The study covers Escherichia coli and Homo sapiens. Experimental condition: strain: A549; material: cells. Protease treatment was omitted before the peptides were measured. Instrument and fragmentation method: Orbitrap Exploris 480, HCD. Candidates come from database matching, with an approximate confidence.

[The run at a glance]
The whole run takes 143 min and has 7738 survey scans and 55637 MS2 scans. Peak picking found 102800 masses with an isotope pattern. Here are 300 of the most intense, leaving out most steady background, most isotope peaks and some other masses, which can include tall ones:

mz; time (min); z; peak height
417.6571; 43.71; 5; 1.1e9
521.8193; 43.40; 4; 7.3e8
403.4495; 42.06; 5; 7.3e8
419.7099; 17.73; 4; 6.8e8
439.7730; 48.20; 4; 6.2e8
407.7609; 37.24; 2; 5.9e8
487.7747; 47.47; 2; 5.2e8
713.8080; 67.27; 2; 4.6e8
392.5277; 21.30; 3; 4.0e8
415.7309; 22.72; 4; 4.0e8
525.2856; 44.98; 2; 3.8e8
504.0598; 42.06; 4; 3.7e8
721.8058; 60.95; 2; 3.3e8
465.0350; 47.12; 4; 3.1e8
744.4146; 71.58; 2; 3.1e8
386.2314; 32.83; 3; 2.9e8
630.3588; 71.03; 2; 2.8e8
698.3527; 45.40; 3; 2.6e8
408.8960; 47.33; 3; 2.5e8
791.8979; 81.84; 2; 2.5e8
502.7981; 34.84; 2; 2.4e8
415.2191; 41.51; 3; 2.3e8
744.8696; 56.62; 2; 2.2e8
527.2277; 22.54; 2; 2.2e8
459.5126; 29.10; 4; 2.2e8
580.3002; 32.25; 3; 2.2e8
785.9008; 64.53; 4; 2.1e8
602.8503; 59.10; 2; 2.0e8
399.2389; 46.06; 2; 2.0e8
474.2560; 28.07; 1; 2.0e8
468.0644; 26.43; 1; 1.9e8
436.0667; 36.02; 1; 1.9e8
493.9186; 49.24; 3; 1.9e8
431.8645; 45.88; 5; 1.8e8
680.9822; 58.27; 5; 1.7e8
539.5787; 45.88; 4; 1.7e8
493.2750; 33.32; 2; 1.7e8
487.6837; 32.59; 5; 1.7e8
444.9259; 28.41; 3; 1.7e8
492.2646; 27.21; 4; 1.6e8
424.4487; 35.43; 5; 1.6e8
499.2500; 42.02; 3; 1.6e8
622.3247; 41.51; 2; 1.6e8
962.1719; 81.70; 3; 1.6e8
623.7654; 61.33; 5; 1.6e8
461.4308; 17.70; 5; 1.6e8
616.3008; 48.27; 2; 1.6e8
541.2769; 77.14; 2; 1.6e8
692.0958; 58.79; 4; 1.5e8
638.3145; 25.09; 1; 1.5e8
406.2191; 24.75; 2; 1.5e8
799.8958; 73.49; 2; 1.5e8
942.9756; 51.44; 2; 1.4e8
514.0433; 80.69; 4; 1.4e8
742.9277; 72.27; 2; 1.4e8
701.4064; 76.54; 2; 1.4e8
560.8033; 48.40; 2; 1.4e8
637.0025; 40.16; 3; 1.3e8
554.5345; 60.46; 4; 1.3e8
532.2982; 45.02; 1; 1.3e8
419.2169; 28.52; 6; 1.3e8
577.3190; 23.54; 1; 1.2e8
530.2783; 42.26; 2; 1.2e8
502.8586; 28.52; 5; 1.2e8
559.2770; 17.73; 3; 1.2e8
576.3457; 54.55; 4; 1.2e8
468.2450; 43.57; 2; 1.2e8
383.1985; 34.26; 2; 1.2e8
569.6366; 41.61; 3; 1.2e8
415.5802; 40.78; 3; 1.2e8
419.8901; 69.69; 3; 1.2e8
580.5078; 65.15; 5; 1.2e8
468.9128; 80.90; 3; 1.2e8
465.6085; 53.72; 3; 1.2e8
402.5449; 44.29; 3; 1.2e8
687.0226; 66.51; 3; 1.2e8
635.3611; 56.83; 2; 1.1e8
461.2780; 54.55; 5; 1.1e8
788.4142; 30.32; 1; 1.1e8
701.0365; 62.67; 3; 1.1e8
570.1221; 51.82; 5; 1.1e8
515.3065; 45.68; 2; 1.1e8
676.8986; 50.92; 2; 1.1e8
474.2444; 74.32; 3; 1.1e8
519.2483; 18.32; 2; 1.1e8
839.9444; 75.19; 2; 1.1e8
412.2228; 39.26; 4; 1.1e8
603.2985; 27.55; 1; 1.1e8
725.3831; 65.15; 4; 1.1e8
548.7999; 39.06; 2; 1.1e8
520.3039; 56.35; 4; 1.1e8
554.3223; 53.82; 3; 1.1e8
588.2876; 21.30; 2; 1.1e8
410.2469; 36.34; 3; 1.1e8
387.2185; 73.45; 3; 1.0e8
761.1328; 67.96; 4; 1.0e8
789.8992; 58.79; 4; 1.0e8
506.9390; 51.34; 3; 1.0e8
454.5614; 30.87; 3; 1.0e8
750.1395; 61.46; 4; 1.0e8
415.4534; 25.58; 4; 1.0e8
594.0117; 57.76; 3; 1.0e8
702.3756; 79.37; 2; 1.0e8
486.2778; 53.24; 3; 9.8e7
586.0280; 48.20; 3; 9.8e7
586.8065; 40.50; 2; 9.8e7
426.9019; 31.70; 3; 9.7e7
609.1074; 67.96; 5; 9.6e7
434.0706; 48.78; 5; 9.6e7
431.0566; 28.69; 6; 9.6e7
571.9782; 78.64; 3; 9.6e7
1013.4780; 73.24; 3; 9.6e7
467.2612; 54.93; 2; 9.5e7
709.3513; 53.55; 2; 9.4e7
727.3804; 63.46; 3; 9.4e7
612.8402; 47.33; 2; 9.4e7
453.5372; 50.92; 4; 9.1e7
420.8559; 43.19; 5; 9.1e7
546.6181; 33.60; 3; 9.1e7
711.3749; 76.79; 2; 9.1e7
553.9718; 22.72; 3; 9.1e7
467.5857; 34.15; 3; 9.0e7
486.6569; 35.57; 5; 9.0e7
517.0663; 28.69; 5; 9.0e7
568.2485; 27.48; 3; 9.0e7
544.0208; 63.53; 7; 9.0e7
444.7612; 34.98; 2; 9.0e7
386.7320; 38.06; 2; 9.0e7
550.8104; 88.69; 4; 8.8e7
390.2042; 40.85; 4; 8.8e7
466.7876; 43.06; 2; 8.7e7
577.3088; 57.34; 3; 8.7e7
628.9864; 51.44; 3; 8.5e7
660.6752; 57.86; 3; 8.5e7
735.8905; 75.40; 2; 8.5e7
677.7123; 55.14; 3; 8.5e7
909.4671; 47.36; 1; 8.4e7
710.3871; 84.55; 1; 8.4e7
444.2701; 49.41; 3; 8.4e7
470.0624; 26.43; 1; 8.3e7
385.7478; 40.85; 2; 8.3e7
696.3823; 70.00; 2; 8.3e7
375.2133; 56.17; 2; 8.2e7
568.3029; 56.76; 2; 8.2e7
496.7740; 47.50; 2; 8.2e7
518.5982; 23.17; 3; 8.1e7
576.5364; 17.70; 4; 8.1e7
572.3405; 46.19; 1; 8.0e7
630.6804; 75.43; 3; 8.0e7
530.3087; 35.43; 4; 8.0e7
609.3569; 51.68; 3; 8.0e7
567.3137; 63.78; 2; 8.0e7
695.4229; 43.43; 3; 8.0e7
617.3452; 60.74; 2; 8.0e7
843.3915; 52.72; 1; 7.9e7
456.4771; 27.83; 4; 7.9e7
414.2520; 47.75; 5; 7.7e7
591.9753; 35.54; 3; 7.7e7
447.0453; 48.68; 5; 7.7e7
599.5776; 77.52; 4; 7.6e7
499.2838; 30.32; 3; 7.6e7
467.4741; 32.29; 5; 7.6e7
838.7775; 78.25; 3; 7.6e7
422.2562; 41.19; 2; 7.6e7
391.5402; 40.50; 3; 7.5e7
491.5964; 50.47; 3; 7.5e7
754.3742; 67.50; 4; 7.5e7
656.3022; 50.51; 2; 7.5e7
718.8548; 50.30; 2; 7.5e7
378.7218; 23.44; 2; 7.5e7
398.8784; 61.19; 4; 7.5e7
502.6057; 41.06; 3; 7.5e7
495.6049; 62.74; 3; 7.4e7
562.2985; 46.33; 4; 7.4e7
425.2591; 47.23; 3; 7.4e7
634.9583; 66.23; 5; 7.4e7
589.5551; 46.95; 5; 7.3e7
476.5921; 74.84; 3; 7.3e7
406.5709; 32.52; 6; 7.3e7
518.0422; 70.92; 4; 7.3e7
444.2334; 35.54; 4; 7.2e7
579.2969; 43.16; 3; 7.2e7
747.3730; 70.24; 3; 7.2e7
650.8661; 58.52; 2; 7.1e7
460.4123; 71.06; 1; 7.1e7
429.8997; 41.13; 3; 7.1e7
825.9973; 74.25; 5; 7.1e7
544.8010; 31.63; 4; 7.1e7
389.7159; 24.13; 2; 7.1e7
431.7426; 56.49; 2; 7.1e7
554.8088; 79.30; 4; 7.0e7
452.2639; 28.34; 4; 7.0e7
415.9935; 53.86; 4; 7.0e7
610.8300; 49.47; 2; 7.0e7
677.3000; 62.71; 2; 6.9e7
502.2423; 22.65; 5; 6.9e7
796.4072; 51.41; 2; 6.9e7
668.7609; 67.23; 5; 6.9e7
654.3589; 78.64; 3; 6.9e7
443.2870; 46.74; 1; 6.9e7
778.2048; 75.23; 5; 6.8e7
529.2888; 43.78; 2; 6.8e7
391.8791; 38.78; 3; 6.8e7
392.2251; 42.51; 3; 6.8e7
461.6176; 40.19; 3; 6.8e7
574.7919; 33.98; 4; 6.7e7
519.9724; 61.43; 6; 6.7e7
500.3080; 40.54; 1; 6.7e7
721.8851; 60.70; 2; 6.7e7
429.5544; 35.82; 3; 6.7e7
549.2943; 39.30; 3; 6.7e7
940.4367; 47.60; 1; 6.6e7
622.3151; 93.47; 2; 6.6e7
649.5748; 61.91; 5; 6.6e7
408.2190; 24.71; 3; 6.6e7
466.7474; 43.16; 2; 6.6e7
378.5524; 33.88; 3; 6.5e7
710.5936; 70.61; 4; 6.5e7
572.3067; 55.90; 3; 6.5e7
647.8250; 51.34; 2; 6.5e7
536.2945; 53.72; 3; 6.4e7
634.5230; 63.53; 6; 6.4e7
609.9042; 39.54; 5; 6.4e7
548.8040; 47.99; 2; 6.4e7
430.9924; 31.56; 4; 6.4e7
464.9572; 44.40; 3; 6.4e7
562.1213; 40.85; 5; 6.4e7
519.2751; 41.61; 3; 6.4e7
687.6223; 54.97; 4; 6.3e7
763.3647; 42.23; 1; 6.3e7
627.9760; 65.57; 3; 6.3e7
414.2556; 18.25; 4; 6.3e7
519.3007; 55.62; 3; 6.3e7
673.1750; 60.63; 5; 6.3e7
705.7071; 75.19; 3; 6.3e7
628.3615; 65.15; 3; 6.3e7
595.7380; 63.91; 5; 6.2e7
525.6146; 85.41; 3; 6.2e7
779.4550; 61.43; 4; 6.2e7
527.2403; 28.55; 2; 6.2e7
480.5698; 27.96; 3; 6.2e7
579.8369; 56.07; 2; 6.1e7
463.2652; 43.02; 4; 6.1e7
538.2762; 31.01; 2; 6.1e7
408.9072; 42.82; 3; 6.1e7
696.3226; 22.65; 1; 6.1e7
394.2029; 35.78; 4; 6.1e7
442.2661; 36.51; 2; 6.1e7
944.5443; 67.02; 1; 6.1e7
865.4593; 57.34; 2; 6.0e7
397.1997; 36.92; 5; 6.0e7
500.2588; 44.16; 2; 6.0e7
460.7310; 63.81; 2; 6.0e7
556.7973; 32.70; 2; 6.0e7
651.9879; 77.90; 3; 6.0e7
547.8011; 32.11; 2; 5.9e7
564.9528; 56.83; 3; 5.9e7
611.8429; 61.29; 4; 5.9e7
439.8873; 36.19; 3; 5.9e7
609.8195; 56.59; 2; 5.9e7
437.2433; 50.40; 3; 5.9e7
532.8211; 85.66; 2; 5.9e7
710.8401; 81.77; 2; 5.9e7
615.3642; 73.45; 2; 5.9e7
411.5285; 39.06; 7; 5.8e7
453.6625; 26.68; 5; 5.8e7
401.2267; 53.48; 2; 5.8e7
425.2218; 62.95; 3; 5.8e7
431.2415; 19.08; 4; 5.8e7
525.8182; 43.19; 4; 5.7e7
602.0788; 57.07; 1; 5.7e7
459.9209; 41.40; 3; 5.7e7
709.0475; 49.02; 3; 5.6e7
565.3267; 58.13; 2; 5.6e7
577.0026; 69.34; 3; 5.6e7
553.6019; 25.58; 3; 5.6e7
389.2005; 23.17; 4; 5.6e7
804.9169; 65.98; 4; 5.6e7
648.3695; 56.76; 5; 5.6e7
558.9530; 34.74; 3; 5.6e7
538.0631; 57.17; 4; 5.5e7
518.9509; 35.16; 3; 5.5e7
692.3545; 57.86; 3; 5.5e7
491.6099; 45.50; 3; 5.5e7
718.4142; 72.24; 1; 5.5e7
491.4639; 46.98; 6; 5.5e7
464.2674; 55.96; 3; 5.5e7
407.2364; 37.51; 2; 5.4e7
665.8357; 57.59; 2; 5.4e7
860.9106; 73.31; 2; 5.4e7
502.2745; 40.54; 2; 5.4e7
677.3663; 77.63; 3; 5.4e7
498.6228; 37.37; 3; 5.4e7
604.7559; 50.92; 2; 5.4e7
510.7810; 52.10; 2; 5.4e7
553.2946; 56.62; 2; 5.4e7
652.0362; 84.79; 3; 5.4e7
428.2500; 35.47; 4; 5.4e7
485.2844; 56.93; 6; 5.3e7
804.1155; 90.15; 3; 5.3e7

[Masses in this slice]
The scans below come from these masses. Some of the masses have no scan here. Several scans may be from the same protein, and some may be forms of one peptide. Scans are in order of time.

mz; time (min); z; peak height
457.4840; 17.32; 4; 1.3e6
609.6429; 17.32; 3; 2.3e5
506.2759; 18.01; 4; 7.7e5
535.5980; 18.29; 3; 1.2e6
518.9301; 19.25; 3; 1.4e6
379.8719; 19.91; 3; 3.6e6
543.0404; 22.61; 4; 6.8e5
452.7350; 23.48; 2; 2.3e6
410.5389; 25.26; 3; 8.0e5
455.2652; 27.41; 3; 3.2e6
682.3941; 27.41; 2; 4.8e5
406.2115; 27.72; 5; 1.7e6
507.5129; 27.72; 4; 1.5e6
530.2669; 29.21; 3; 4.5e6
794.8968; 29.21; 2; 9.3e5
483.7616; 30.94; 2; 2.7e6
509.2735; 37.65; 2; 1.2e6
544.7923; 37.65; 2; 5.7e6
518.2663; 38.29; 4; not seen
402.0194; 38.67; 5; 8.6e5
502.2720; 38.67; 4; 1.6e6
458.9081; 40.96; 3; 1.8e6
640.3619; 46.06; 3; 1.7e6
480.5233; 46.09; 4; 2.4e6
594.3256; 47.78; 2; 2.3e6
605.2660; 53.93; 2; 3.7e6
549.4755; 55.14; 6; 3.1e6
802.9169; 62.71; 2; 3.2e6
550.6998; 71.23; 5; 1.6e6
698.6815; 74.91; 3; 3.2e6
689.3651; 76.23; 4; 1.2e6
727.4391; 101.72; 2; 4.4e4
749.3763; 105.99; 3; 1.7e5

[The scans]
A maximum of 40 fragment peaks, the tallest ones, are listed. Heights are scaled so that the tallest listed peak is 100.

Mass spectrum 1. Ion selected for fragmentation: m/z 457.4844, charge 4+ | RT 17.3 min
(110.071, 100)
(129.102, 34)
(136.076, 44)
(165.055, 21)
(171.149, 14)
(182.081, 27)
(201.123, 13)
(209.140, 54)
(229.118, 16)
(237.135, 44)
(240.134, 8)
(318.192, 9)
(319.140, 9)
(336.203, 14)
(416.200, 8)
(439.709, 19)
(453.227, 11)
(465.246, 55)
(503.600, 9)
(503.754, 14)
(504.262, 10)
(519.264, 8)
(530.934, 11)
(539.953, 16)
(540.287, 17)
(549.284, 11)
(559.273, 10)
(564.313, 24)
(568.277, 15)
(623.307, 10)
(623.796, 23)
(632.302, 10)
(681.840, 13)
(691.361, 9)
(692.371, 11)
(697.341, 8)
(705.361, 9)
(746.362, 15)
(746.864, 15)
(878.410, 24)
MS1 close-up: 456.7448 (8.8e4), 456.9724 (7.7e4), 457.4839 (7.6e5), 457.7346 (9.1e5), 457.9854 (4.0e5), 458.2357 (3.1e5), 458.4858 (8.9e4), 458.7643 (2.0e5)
Sequence: HVVEVQEKSSGRTAHY (0.99)
Source protein: F-actin-capping protein subunit beta (CAPZB, P47756)
Annotated peaks:
- imm. H, 110.071
- imm. Y, 136.076
- y1, 182.081
- VE-CO internal, 201.123
- a2, 209.140
- VE internal, 229.118
- b2, 237.135
- b3-H2O, 318.192
- y2, 319.140
- b3, 336.203
- y8++, 439.709
- parent-NH3++++, 453.227
- b4, 465.246
- b14+++, 503.600
- y9++, 503.754
- y14+++, 530.934
- b15+++, 549.284
- y10-H2O++, 559.273
- b5, 564.313
- y10++, 568.277
- y11-H2O++, 623.307
- y11-NH3++, 623.796
- y11++, 632.302
- y12++, 681.840
- b6, 692.371
- y13++, 746.362
- y13++ M+1, 746.864
- y8, 878.410

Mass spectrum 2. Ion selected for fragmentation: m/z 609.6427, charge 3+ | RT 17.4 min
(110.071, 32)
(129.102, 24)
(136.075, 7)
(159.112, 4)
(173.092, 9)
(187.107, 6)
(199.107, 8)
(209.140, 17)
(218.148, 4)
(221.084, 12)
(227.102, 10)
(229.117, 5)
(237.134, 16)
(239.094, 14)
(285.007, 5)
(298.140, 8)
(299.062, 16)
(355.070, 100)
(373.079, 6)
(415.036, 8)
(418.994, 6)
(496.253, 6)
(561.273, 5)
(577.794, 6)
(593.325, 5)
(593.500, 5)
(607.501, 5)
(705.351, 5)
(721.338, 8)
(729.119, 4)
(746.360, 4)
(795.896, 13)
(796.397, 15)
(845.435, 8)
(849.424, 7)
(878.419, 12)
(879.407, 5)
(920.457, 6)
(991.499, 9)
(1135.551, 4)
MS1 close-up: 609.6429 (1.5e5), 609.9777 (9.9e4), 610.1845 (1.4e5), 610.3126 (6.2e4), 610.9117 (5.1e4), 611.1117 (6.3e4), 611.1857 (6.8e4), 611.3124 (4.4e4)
Same neutral mass as scan 1, in a different charge state and at about the same time. The peaks in common include that scan's b2, y8 and y13++.
Sequence: HVVEVQEKSSGRTAHY (0.90)
Source protein: F-actin-capping protein subunit beta (CAPZB, P47756)
Annotated peaks:
- imm. H, 110.071
- imm. Y, 136.075
- a2, 209.140
- b2, 237.134
- y13++, 746.360
- y14++, 795.896
- y14++ M+1, 796.397
- y15++, 845.435
- y8, 878.419
- y10, 1135.551

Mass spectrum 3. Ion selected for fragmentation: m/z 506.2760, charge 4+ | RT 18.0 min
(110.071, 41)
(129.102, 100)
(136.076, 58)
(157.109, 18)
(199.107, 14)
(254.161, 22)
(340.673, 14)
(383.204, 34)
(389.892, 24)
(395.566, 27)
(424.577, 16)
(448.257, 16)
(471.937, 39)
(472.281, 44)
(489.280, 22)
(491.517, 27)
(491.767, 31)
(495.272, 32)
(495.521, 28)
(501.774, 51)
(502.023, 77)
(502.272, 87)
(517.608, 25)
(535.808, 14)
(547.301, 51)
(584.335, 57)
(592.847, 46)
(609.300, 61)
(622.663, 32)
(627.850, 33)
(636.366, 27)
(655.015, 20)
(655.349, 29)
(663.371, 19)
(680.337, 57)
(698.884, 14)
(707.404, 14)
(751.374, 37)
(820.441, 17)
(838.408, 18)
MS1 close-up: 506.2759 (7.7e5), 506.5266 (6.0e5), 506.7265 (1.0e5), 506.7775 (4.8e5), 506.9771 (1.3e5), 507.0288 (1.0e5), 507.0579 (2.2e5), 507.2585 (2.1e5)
Sequence: RPEPEAASPTTRTRPVTR (0.90)
Source protein: Zinc finger C3HC-type protein 1 (ZC3HC1, Q86WB0)
Annotated peaks:
- y1-H2O, 157.109
- PT internal, 199.107
- b2, 254.161
- b6++, 340.673
- b3, 383.204
- y10+++, 395.566
- y11+++, 424.577
- y12+++, 448.257
- y13+++, 471.937
- parent-H2O++++, 501.774
- parent-NH3++++, 502.023
- parent-NH3++++ M+1, 502.272
- b14+++, 517.608
- y9-NH3++, 535.808
- y15+++, 547.301
- y10-NH3++, 584.335
- y10++, 592.847
- b5, 609.300
- y17+++, 622.663
- y11-NH3++, 627.850
- y11++, 636.366
- y12-NH3++, 663.371
- b6, 680.337
- y13-NH3++, 698.884
- y13++, 707.404
- b7, 751.374
- y15++, 820.441
- b8, 838.408

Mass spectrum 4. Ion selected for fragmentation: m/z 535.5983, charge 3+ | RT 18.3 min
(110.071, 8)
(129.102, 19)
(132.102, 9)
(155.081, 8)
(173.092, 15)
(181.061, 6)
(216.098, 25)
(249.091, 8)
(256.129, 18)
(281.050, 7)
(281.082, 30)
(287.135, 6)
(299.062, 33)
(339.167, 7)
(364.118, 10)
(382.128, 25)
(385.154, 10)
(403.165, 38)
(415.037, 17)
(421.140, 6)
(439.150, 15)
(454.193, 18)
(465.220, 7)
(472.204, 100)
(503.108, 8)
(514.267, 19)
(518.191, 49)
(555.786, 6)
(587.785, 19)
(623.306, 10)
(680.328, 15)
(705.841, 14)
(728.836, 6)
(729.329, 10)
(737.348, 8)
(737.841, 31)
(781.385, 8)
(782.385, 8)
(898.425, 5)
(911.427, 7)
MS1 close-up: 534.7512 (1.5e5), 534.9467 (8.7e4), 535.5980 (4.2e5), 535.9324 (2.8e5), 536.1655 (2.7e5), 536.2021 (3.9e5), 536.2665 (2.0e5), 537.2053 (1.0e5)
Sequence: SQAEKNRAAAM[Oxidation]ANNL (0.99)
Source protein: RNA-binding protein 39 (RBM39, Q14498)
Annotated peaks:
- y1, 132.102
- b2, 216.098
- b3, 287.135
- b10++, 514.267
- b11++, 587.785
- b12++, 623.306
- b13++, 680.328
- b14-NH3++, 728.836
- b14++, 737.348

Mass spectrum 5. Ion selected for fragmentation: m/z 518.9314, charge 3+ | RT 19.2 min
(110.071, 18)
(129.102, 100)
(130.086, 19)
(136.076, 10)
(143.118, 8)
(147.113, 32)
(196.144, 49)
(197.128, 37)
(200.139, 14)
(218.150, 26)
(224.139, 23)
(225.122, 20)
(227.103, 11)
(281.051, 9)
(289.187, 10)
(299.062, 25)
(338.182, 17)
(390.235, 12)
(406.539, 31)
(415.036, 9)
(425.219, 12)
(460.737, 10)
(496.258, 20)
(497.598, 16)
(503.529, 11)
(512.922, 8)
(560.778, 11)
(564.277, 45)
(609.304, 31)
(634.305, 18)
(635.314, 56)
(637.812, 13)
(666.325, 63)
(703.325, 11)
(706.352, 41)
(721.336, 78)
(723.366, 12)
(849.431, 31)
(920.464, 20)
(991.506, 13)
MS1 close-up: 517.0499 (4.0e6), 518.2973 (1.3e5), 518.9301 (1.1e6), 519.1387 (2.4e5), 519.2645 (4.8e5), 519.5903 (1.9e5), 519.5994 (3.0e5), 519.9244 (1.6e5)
Sequence: unknown

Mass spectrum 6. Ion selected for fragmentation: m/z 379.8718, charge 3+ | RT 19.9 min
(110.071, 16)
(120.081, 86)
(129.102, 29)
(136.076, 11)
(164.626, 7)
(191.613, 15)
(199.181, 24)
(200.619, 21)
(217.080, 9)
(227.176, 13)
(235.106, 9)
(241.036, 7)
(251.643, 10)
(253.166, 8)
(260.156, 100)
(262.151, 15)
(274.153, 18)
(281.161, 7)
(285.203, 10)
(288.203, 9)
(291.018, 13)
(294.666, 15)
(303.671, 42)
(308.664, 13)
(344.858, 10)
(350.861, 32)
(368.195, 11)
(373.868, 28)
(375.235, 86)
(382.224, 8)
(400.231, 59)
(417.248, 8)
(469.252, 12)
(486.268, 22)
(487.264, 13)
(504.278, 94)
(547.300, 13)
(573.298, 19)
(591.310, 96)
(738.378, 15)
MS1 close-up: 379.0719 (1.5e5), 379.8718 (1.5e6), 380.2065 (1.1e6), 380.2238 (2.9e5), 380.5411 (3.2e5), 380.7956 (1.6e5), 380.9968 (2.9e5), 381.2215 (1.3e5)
Sequence: RKDFSELRS (0.99)
Source protein: Protein FAM50A (FAM50A, Q14320)
Annotated peaks:
- imm. F, 120.081
- b3-H2O++, 191.613
- b3++, 200.619
- SE internal, 217.080
- FS internal, 235.106
- y2, 262.151
- b4++, 274.153
- b2, 285.203
- b5-H2O++, 308.664
- parent-H2O+++, 373.868
- y3, 375.235
- b3-H2O, 382.224
- b3, 400.231
- y4-H2O, 486.268
- y4, 504.278
- b4, 547.300
- y5-H2O, 573.298
- y5, 591.310
- y6, 738.378

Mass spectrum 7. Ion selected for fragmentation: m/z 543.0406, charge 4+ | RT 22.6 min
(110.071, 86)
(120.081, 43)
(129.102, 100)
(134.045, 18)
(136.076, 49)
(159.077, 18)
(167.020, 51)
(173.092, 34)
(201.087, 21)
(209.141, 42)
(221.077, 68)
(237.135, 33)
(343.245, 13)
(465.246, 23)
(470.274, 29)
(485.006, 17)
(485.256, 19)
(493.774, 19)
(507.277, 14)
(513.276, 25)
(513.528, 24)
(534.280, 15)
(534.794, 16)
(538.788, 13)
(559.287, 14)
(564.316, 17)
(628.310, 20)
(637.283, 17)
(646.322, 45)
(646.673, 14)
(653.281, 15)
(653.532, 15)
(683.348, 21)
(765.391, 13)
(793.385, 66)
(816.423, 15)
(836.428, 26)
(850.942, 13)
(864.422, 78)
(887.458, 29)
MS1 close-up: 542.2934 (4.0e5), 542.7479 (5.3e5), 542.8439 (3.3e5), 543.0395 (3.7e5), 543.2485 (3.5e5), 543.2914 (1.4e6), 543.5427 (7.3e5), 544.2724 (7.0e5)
Relative to scan 1, the neutral mass is about 342.22 Da heavier. The peaks in common include scan 1's b2, b4 and b5.
Sequence: HVVEVQEKSSGRTAHYKLT (0.50)
Source protein: F-actin-capping protein subunit beta (CAPZB, P47756), if the peptide is right
Annotated peaks:
- imm. H, 110.071
- imm. Y, 136.076
- a2, 209.141
- b2, 237.135
- b4, 465.246
- y4-NH3, 507.277
- parent-NH3++++, 538.788
- b5, 564.316
- y7-NH3, 816.423

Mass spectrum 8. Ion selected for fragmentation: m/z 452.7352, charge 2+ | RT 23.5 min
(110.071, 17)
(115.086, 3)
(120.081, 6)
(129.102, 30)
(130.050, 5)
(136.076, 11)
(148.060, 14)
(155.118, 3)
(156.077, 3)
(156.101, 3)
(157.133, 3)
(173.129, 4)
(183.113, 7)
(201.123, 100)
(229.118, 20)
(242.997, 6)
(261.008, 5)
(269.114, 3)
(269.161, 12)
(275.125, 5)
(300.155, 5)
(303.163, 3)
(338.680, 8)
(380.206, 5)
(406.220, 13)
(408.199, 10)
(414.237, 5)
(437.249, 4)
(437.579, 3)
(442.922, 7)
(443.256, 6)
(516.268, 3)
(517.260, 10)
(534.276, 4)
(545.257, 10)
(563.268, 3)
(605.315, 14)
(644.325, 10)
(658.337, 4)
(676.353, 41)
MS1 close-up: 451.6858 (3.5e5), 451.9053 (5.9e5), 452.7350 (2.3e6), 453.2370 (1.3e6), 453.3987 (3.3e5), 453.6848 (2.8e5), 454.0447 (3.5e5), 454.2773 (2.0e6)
Sequence: DIAAQHHL (0.90)
Source protein: Protein bicaudal C homolog 1 (BICC1, Q9H694)
Annotated peaks:
- imm. H, 110.071
- a2, 201.123
- b2, 229.118
- y2, 269.161
- HH internal, 275.125
- b3, 300.155
- y5++, 303.163
- y6++, 338.680
- y3, 406.220
- AAQH internal, 408.199
- y4-H2O, 516.268
- y4, 534.276
- y5, 605.315
- y6, 676.353

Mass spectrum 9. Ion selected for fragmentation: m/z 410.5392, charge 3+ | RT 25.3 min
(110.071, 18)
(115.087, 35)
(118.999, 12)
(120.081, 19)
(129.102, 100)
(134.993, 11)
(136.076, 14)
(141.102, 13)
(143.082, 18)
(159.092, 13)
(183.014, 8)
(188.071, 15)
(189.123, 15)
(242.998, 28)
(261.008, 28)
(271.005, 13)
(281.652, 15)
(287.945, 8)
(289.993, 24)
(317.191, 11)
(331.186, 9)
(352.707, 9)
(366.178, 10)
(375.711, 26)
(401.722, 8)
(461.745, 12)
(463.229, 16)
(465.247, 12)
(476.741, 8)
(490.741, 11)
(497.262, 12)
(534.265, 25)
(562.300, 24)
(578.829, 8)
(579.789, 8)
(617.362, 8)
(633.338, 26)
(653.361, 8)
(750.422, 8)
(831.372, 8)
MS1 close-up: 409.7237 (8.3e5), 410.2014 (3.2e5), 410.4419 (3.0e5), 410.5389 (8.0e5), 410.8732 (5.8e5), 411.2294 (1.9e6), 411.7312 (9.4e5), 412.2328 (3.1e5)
Sequence: AAGAKTYKMSMA (0.90)
Source protein: Carbamoyl-phosphate synthase [ammonia], mitochondrial (CPS1, P31327)
Annotated peaks:
- a2, 115.087
- imm. Y, 136.076
- b2, 143.082
- b9++, 461.745
- y11++, 579.789
- y7, 831.372

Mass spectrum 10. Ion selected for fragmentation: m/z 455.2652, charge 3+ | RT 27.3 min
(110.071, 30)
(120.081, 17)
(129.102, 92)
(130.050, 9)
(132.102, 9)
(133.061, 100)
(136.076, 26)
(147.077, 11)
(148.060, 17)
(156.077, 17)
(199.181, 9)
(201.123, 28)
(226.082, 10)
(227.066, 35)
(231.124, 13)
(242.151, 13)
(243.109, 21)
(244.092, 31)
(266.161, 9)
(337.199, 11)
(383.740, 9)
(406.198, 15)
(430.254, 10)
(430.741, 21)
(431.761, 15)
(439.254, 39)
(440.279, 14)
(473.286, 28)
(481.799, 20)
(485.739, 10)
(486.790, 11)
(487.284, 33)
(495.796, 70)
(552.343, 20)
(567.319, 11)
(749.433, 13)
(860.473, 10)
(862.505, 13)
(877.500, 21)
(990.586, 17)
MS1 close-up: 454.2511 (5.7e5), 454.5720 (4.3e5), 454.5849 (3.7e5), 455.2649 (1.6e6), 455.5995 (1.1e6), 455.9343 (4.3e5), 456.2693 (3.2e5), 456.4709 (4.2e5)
Sequence: KHAKGNLQLLQN (0.99)
Source protein: Sorting nexin-6 (SNX6, Q9UNH7)
Annotated peaks:
- imm. H, 110.071
- y1, 133.061
- LQ internal, 242.151
- y2-H2O, 243.109
- y2-NH3, 244.092
- b2, 266.161
- b3, 337.199
- b8-NH3++, 430.741
- b8++, 439.254
- b9-H2O++, 486.790
- y4, 487.284
- b9++, 495.796
- b10++, 552.343
- b8-NH3, 860.473
- b8, 877.500
- b9, 990.586

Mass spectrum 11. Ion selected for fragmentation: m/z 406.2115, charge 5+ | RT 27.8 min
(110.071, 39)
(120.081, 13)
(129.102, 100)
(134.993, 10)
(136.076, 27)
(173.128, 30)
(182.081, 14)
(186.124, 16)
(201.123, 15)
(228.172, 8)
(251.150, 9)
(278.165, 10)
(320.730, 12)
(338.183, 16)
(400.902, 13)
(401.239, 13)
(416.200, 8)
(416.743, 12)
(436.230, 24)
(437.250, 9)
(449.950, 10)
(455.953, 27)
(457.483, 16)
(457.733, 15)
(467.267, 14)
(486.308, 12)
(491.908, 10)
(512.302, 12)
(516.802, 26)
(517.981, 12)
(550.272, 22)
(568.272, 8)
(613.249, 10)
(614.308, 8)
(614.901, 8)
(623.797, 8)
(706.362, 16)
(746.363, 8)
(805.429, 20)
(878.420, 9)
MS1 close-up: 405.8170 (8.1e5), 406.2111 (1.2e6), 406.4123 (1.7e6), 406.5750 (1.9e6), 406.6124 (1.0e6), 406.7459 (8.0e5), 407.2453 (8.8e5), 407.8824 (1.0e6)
Compared with scan 1, the neutral mass is about 200.11 Da heavier. Recurring here: scan 1's y1, y10++ and y13++. Shifted by that mass: that scan's b2 to 437.250 (b4 here).
Sequence: SIHVVEVQEKSSGRTAHY (0.90)
Source protein: F-actin-capping protein subunit beta (CAPZB, P47756)
Annotated peaks:
- imm. H, 110.071
- imm. Y, 136.076
- a2, 173.128
- y1, 182.081
- b2, 201.123
- b3, 338.183
- b4, 437.250
- y10++, 568.272
- y11-NH3++, 623.797
- y13++, 746.363
Likely co-fragmented peptide: GKVKVGVNGFGR/3 at m/z 406.58, with b2 186.124, y4 436.230, y5 550.272, y7 706.362, y8 805.429

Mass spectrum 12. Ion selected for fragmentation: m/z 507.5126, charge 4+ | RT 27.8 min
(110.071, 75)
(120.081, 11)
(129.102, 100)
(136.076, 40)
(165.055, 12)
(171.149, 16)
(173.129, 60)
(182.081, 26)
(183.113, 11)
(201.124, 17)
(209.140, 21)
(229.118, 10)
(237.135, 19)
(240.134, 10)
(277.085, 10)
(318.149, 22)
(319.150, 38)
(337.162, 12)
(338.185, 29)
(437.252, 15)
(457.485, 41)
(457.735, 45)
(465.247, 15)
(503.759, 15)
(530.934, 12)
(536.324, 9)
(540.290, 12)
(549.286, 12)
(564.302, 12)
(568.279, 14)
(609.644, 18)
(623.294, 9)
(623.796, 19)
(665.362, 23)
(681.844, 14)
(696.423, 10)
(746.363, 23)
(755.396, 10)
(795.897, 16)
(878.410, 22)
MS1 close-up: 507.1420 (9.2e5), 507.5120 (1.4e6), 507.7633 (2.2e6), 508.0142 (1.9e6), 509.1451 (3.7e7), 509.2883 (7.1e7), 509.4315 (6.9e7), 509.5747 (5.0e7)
Same neutral mass as scan 11, in a different charge state and at about the same time. Recurring here: that scan's b2, b3, b4, y1, y10++ and y13++.
Sequence: SIHVVEVQEKSSGRTAHY (0.99)
Source protein: F-actin-capping protein subunit beta (CAPZB, P47756)
Annotated peaks:
- imm. H, 110.071
- imm. Y, 136.076
- a2, 173.129
- y1, 182.081
- b2-H2O, 183.113
- b2, 201.124
- HV-CO internal, 209.140
- VE internal, 229.118
- HV internal, 237.135
- b3, 338.185
- b4, 437.252
- y16++++, 457.485
- y16++++ M+1, 457.735
- HVVE internal, 465.247
- y9++, 503.759
- y14+++, 530.934
- b5, 536.324
- y10++, 568.279
- y16+++, 609.644
- y11-NH3++, 623.796
- b6, 665.362
- y12++, 681.844
- y13++, 746.363
- y14++, 795.897
- y8, 878.410

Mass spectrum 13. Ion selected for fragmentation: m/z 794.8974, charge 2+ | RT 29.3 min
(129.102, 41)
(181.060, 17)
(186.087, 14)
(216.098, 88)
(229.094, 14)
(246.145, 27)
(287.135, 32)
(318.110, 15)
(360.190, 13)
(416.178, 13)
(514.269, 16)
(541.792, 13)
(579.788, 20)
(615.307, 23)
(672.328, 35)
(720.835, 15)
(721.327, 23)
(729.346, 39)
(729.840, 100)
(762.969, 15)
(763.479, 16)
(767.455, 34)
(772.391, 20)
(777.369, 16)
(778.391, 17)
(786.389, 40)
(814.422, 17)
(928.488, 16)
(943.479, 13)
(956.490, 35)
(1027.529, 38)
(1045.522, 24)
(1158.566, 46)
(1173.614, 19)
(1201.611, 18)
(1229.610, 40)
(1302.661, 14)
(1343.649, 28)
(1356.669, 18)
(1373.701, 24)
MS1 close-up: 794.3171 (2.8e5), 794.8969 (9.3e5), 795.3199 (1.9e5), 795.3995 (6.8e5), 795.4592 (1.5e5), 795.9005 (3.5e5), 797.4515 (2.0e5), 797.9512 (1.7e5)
Against scan 4, this peptide measures about 15.99 Da lighter. Shared peaks include that scan's b2, b3 and b10++. Shifted by that mass, divided by the ion's charge: scan 4's b11++ to 579.788, b12++ to 615.307, b13++ to 672.328, b14++ to 729.346.
Sequence: SQAEKNRAAAMANNL (0.99)
Source protein: RNA-binding protein 39 (RBM39, Q14498)
Annotated peaks:
- AN internal, 186.087
- b2, 216.098
- NN internal, 229.094
- y2, 246.145
- b3, 287.135
- y3, 360.190
- b4, 416.178
- b10++, 514.269
- b11++, 579.788
- b12++, 615.307
- b13++, 672.328
- b14-NH3++, 720.835
- b14++, 729.346
- parent-NH3++, 786.389
- b7, 814.422
- b9, 956.490
- b10, 1027.529
- y10, 1045.522
- b11, 1158.566
- y11, 1173.614
- a12, 1201.611
- b12, 1229.610
- y12, 1302.661
- b13, 1343.649
- y13-NH3, 1356.669
- y13, 1373.701

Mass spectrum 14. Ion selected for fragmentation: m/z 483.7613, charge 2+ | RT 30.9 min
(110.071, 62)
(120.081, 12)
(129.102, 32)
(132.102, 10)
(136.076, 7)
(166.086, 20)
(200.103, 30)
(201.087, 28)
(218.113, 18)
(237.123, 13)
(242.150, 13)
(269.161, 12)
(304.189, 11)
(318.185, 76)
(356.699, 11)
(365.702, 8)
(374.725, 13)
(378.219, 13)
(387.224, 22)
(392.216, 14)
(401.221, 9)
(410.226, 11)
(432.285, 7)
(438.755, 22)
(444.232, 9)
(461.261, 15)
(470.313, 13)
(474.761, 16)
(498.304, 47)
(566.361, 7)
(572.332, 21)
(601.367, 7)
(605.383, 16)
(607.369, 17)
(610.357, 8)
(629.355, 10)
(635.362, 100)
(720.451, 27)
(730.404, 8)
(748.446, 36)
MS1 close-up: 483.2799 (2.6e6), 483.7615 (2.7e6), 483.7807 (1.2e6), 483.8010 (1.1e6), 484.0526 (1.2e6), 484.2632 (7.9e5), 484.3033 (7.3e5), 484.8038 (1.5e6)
Sequence: RTWKGTAF (0.99)
Source protein: Alcohol dehydrogenase class-3 (ADH5, P11766)
Annotated peaks:
- imm. F, 120.081
- y1, 166.086
- y2, 237.123
- b6-H2O++, 356.699
- b6++, 365.702
- b7-H2O++, 392.216
- b7++, 401.221
- b3, 444.232
- parent-H2O++, 474.761
- b4, 572.332
- b5, 629.355
- b6, 730.404

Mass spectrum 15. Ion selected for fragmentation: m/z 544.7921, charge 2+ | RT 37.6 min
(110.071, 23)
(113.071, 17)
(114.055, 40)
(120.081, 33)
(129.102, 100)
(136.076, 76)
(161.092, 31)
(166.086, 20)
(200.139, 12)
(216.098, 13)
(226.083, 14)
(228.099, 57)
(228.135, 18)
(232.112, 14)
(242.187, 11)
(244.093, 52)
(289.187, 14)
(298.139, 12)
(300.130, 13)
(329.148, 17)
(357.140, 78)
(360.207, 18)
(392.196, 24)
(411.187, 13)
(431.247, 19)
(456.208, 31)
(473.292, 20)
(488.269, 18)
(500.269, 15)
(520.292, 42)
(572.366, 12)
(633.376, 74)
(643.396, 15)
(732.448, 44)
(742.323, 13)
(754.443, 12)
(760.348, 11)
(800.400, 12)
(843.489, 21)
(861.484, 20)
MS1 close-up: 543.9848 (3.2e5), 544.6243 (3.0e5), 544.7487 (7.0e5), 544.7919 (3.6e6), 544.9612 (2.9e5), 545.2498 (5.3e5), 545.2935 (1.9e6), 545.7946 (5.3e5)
Sequence: [Acetyl]-ANEVIKCKAA (0.99)
Source protein: Alcohol dehydrogenase class-3 (ADH5, P11766)
Annotated peaks:
- b1, 114.055
- y2, 161.092
- KA internal, 200.139
- NE-CO internal, 216.098
- NE-H2O internal, 226.083
- b2, 228.099
- KC internal, 232.112
- IK internal, 242.187
- NE internal, 244.093
- y3, 289.187
- a3, 329.148
- b3, 357.140
- KCK internal, 360.207
- y4, 392.196
- y8++, 431.247
- b4, 456.208
- IKCK internal, 473.292
- y9++, 488.269
- b9++, 500.269
- y5, 520.292
- y6, 633.376
- y7, 732.448
- b7, 800.400
- y8, 861.484

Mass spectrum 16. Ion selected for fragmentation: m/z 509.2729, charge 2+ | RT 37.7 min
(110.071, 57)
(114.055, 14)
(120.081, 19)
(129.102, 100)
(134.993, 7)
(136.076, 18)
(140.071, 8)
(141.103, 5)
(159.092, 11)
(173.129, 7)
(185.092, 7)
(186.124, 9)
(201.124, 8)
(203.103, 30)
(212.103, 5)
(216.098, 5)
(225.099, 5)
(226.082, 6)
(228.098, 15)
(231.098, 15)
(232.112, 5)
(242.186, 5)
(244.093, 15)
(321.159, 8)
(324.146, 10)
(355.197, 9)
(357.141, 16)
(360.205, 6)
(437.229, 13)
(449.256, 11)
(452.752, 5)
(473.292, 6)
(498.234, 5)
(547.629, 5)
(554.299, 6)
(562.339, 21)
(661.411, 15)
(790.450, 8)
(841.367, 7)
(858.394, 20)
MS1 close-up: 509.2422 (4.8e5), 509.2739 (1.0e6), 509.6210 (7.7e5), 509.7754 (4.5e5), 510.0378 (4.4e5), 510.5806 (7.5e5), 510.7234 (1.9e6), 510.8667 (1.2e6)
Relative to scan 15, the neutral mass is about 71.04 Da lighter. Recurring here: that scan's b1, b2 and b3. Shifted by that mass: that scan's y4 to 321.159 (y3 here), y5 to 449.256 (y4 here), y6 to 562.339 (y5 here), y7 to 661.411 (y6 here), y8 to 790.450 (y7 here).
Sequence: [Acetyl]-ANEVIKCKA (0.99)
Source protein: Alcohol dehydrogenase class-3 (ADH5, P11766)
Annotated peaks:
- b1, 114.055
- y2-NH3, 201.124
- b2, 228.098
- y3, 321.159
- b3, 357.141
- KCK internal, 360.205
- y4, 449.256
- y8++, 452.752
- IKCK internal, 473.292
- y5, 562.339
- y6, 661.411
- y7, 790.450

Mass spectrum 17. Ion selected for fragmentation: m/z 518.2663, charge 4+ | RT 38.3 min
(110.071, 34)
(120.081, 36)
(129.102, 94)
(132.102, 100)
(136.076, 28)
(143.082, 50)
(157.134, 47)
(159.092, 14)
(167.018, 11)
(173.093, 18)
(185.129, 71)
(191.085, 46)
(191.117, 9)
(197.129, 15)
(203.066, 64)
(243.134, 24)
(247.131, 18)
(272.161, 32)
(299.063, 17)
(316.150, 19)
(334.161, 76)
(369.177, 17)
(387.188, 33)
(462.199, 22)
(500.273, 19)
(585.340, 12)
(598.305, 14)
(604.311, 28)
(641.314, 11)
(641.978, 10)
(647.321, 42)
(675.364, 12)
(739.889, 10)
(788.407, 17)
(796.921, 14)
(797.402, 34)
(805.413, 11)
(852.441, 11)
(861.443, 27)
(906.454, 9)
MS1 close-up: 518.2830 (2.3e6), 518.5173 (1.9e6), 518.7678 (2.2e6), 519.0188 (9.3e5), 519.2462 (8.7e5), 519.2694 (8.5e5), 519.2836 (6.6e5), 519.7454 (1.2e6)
Sequence: unidentified

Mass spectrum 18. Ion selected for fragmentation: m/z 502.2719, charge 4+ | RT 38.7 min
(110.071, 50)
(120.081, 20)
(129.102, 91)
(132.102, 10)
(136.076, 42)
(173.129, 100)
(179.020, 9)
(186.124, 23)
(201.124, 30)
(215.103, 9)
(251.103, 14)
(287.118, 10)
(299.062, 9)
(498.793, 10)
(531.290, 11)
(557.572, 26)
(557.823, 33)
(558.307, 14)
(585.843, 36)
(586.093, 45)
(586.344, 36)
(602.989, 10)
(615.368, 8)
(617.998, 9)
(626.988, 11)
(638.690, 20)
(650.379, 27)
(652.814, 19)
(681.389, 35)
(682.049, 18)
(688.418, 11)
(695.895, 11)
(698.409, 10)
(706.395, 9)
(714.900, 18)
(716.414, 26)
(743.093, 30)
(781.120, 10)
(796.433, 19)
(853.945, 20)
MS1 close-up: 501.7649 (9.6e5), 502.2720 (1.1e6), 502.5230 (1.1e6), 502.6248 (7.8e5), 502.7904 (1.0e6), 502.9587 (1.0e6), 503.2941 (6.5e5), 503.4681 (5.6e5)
Sequence: SLVDYENANKALDKARAK (0.90)
Source protein: Sorting nexin-6 (SNX6, Q9UNH7)
Annotated peaks:
- y1-H2O, 129.102
- imm. Y, 136.076
- a2, 173.129
- b2, 201.124
- y14+++, 531.290
- y12++, 650.379
- y13++, 714.900
- y14++, 796.433
- y15++, 853.945

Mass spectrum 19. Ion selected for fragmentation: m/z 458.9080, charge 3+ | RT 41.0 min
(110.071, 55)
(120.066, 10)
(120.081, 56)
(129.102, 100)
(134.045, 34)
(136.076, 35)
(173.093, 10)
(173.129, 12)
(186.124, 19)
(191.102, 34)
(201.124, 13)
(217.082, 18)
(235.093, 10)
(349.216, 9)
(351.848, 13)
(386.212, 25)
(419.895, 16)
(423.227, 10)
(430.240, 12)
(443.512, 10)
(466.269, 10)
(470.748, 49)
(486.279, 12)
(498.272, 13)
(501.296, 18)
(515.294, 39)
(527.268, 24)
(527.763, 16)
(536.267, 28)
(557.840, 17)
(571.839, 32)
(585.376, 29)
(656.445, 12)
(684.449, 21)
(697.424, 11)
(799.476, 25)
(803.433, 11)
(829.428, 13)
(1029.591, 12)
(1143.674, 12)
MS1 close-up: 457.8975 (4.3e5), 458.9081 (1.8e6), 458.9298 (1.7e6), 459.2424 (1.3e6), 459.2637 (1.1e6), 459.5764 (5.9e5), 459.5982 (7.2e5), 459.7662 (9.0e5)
Sequence: HGRWFAGKMITA (0.90)
Source protein: RNA-binding protein 39 (RBM39, Q14498)
Annotated peaks:
- imm. H, 110.071
- imm. F, 120.081
- y2-H2O, 173.093
- y2, 191.102
- b8++, 470.748
- b9-H2O++, 527.268
- b9-NH3++, 527.763
- b9++, 536.267

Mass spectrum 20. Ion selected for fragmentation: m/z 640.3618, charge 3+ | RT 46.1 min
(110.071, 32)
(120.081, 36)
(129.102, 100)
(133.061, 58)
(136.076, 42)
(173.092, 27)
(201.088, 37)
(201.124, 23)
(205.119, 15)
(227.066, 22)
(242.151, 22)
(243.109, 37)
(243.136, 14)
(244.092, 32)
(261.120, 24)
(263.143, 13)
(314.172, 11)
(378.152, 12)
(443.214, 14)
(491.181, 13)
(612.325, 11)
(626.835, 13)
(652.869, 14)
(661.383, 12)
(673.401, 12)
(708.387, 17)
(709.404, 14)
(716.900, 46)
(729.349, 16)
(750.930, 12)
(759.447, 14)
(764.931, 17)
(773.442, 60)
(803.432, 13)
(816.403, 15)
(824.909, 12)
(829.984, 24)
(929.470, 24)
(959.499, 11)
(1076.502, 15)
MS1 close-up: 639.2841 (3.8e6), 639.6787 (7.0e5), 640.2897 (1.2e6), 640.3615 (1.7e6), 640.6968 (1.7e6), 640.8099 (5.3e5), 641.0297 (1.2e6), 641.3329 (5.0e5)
Compared with scan 10, this peptide measures about 555.29 Da heavier. Shared peaks include that scan's y1. Moved by the same mass, divided by the ion's charge: that scan's b8++ to 716.900 (b13++ here), b9++ to 773.442 (b14++ here), b10++ to 829.984 (b15++ here).
Sequence: AELELKHAKGNLQLLQN (0.99)
Source protein: Sorting nexin-6 (SNX6, Q9UNH7)
Annotated peaks:
- imm. H, 110.071
- y1, 133.061
- a2, 173.092
- b2, 201.088
- LQ internal, 242.151
- y2-H2O, 243.109
- EL internal, 243.136
- y2-NH3, 244.092
- y2, 261.120
- b3, 314.172
- b4, 443.214
- b12++, 652.869
- b13-NH3++, 708.387
- b13++, 716.900
- b14-NH3++, 764.931
- b14++, 773.442
- b15++, 829.984

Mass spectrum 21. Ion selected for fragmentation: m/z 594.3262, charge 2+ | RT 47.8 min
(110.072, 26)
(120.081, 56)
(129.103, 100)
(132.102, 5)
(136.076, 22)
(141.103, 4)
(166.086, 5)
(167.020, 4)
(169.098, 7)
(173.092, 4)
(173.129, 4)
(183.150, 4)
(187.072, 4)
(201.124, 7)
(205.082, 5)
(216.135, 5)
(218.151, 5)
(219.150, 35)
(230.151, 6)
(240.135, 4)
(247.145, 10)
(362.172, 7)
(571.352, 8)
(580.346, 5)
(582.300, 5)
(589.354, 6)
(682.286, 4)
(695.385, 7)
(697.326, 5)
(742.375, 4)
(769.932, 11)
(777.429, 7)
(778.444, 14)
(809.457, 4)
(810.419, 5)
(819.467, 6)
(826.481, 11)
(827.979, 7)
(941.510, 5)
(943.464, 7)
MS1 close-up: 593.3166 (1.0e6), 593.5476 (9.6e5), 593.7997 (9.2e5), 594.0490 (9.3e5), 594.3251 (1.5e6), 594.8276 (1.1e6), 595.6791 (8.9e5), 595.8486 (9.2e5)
Sequence: FVDPNKQNLI (0.75)
Source protein: Carbamoyl-phosphate synthase [ammonia], mitochondrial (CPS1, P31327), if the peptide is right
Annotated peaks:
- imm. F, 120.081
- y1, 132.102
- a2, 219.150
- b2, 247.145
- b3, 362.172
- PNKQN internal, 582.300
- PNKQNL internal, 695.385
- y7-NH3, 809.457
- y7, 826.481
- y8, 941.510
- b8, 943.464

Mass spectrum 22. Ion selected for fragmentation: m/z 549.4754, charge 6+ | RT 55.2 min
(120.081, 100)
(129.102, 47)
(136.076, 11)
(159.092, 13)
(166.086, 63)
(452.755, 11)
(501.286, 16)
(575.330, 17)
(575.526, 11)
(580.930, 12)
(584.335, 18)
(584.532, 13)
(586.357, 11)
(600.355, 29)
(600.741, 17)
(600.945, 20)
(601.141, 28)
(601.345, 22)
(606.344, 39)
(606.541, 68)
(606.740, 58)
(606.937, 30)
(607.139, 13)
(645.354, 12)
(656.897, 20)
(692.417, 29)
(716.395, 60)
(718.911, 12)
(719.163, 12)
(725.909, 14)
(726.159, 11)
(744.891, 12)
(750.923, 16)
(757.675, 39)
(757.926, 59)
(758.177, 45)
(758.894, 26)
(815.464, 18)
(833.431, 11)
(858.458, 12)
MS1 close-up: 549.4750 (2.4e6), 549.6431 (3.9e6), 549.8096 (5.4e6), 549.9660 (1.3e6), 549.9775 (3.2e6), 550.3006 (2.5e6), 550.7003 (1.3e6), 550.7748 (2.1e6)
Sequence: none found

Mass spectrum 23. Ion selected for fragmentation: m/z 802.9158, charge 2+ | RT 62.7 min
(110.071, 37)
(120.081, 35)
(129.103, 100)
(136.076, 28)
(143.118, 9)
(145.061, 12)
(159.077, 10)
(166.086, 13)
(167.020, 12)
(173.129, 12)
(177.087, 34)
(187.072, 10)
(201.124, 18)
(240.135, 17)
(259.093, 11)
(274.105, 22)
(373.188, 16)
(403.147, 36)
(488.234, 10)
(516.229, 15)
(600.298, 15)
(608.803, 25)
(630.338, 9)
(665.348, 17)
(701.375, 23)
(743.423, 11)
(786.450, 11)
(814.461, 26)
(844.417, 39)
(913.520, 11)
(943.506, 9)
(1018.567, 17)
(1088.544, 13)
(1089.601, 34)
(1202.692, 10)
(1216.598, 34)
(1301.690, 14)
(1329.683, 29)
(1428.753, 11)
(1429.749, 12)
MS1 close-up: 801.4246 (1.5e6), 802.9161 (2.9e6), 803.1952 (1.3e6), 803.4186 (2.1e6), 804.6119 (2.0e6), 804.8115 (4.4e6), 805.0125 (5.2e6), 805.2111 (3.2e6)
Sequence: SGEEIATRPFQLVTG (0.99)
Source protein: Alcohol dehydrogenase class-3 (ADH5, P11766)
Annotated peaks:
- imm. F, 120.081
- b2, 145.061
- y2-H2O, 159.077
- VT-CO internal, 173.129
- y2, 177.087
- GE internal, 187.072
- VT internal, 201.124
- EE internal, 259.093
- b3, 274.105
- PFQ internal, 373.188
- b4, 403.147
- a5, 488.234
- b5, 516.229
- b11++, 608.803
- b12++, 665.348
- b8, 844.417
- y9, 1018.567
- b10, 1088.544
- y10, 1089.601
- y11, 1202.692
- b11, 1216.598
- a12, 1301.690
- b12, 1329.683
- b13, 1428.753
- b13 M+1, 1429.749

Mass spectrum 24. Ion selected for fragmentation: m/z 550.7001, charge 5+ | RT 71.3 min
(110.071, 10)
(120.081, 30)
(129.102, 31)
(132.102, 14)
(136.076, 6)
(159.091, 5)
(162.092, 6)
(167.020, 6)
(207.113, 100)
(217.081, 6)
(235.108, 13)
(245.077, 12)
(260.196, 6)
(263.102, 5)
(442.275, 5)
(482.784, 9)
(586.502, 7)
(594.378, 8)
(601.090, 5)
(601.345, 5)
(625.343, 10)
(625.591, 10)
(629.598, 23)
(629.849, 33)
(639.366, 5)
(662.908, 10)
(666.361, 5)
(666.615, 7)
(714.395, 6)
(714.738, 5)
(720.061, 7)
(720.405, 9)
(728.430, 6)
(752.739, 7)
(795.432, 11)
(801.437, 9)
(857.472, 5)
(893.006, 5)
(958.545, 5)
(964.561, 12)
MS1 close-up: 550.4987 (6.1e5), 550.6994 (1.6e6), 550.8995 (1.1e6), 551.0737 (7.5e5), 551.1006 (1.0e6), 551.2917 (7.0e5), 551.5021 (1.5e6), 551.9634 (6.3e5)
Sequence: SFDEINKAFELMHSGKSIRTVVKI (0.90)
Source protein: Alcohol dehydrogenase class-3 (ADH5, P11766)
Annotated peaks:
- imm. H, 110.071
- imm. F, 120.081
- y1, 132.102
- a2, 207.113
- DE-CO internal, 217.081
- b2, 235.108
- DE internal, 245.077
- y2, 260.196
- FD internal, 263.102
- y12+++, 442.275
- y11++, 594.378
- y17+++, 639.366
- y12++, 662.908
- y13++, 728.430
- y17++, 958.545

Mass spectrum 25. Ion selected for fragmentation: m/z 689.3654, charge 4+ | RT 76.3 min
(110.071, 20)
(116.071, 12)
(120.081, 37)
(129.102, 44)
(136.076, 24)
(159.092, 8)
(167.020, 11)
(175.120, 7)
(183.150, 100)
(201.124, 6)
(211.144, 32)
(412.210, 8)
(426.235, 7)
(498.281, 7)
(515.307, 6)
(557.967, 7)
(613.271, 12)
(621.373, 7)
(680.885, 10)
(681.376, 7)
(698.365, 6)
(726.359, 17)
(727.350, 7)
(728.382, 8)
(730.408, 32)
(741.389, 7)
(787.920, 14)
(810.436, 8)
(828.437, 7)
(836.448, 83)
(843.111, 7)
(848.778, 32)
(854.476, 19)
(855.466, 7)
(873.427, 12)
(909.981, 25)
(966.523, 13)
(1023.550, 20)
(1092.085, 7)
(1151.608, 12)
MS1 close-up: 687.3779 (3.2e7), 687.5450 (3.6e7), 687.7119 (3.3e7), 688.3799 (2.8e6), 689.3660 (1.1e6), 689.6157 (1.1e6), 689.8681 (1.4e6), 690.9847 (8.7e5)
Sequence: PLPTYHNLFPDSMTATQLLVPSRR (0.90)
Source protein: RNA-binding protein 39 (RBM39, Q14498)
Annotated peaks:
- imm. H, 110.071
- imm. F, 120.081
- imm. Y, 136.076
- y1, 175.120
- a2, 183.150
- b2, 211.144
- b7++, 412.210
- y4-NH3, 498.281
- y4, 515.307
- y15+++, 557.967
- PTYHN internal, 613.271
- y11++, 621.373
- PTYHNL internal, 726.359
- y19+++, 728.382
- y13++, 730.408
- y14++, 787.920
- y15++, 836.448
- y22+++, 848.778
- y16++, 909.981
- y17++, 966.523
- y18++, 1023.550
- y19++, 1092.085

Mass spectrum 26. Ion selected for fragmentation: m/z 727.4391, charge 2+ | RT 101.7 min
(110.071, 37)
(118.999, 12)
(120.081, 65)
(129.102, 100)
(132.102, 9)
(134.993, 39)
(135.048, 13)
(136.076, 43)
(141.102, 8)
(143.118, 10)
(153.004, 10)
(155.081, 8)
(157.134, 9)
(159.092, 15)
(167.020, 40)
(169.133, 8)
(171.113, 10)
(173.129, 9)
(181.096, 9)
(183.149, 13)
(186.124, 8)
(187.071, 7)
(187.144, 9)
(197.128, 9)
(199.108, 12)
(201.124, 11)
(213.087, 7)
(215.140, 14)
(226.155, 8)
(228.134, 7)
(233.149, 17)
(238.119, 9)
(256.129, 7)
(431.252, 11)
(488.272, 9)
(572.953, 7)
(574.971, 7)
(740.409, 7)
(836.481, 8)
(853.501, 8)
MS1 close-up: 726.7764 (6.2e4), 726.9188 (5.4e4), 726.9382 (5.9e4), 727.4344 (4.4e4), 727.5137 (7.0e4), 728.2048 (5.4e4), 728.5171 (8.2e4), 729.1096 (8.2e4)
Sequence: AGLGLTGLGLLGPTTL (0.80)
Source protein: Protein bicaudal C homolog 1 (BICC1, Q9H694), if the peptide is right
Annotated peaks:
- y1, 132.102
- y2-H2O, 215.140
- y2, 233.149
- y4, 431.252
- y5, 488.272

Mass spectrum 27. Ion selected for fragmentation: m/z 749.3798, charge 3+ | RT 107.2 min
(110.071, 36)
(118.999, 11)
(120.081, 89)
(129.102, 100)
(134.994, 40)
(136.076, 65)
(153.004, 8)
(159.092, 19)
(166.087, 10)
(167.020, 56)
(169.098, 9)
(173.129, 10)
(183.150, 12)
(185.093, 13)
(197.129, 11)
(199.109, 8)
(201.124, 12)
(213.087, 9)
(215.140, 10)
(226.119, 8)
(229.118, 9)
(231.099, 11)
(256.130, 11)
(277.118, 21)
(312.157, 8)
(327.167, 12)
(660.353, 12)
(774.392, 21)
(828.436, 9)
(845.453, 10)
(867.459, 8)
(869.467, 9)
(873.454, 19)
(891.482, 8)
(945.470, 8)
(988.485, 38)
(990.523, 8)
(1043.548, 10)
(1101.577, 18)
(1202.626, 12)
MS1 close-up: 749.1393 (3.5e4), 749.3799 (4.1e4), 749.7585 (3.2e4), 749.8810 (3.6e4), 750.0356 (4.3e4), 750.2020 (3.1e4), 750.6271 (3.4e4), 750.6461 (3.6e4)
Sequence: no confident match

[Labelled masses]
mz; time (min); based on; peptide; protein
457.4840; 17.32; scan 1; HVVEVQEKSSGRTAHY; CAPZB
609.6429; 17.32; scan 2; HVVEVQEKSSGRTAHY; CAPZB
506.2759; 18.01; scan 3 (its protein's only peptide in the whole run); RPEPEAASPTTRTRPVTR; ZC3HC1 (rests on one peptide)
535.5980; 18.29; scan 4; SQAEKNRAAAM[Oxidation]ANNL; RBM39
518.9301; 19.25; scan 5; unlabelled; -
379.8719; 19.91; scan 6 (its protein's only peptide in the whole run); RKDFSELRS; FAM50A (rests on one peptide)
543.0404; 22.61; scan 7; HVVEVQEKSSGRTAHYKLT (uncertain); CAPZB, if the peptide is right
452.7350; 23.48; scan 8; DIAAQHHL; BICC1
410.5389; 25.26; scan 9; AAGAKTYKMSMA; CPS1
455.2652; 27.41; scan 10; KHAKGNLQLLQN; SNX6
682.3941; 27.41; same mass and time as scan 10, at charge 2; KHAKGNLQLLQN; SNX6
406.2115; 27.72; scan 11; SIHVVEVQEKSSGRTAHY; CAPZB
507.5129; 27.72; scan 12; SIHVVEVQEKSSGRTAHY; CAPZB
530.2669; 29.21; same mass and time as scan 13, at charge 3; SQAEKNRAAAMANNL; RBM39
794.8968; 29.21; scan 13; SQAEKNRAAAMANNL; RBM39
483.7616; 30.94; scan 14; RTWKGTAF; ADH5
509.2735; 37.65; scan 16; [Acetyl]-ANEVIKCKA; ADH5
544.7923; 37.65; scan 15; [Acetyl]-ANEVIKCKAA; ADH5
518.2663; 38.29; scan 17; unlabelled; -
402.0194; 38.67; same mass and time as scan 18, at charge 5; SLVDYENANKALDKARAK; SNX6
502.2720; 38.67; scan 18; SLVDYENANKALDKARAK; SNX6
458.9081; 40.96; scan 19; HGRWFAGKMITA; RBM39
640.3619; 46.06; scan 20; AELELKHAKGNLQLLQN; SNX6
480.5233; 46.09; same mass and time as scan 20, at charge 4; AELELKHAKGNLQLLQN; SNX6
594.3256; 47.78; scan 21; FVDPNKQNLI (uncertain); CPS1, if the peptide is right
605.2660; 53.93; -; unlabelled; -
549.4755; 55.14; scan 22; unlabelled; -
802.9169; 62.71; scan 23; SGEEIATRPFQLVTG; ADH5
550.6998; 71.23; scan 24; SFDEINKAFELMHSGKSIRTVVKI; ADH5
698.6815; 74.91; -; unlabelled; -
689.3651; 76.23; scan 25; PLPTYHNLFPDSMTATQLLVPSRR; RBM39
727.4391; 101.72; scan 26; AGLGLTGLGLLGPTTL (uncertain); BICC1, if the peptide is right
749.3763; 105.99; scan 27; unlabelled; -

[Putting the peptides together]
- Scans 1, 2, 11 and 12: 2 peptides of F-actin-capping protein subunit beta (CAPZB, P47756). These scans cover residues 150-167 of its 272 residues. Scan 7 may belong here too.
- Scans 4, 13, 19 and 25: 3 peptides of RNA-binding protein 39 (RBM39, Q14498). These scans cover residues 228-242, 492-503 and 507-530 of its 530 residues.
- Scans 10, 18 and 20: 3 peptides of Sorting nexin-6 (SNX6, Q9UNH7). These scans cover residues 316-333 and 381-397 of its 406 residues.
- Scans 14, 15, 16, 23 and 24: 5 peptides of Alcohol dehydrogenase class-3 (ADH5, P11766). These scans cover residues 2-11, 297-319 and 351-374 of its 374 residues.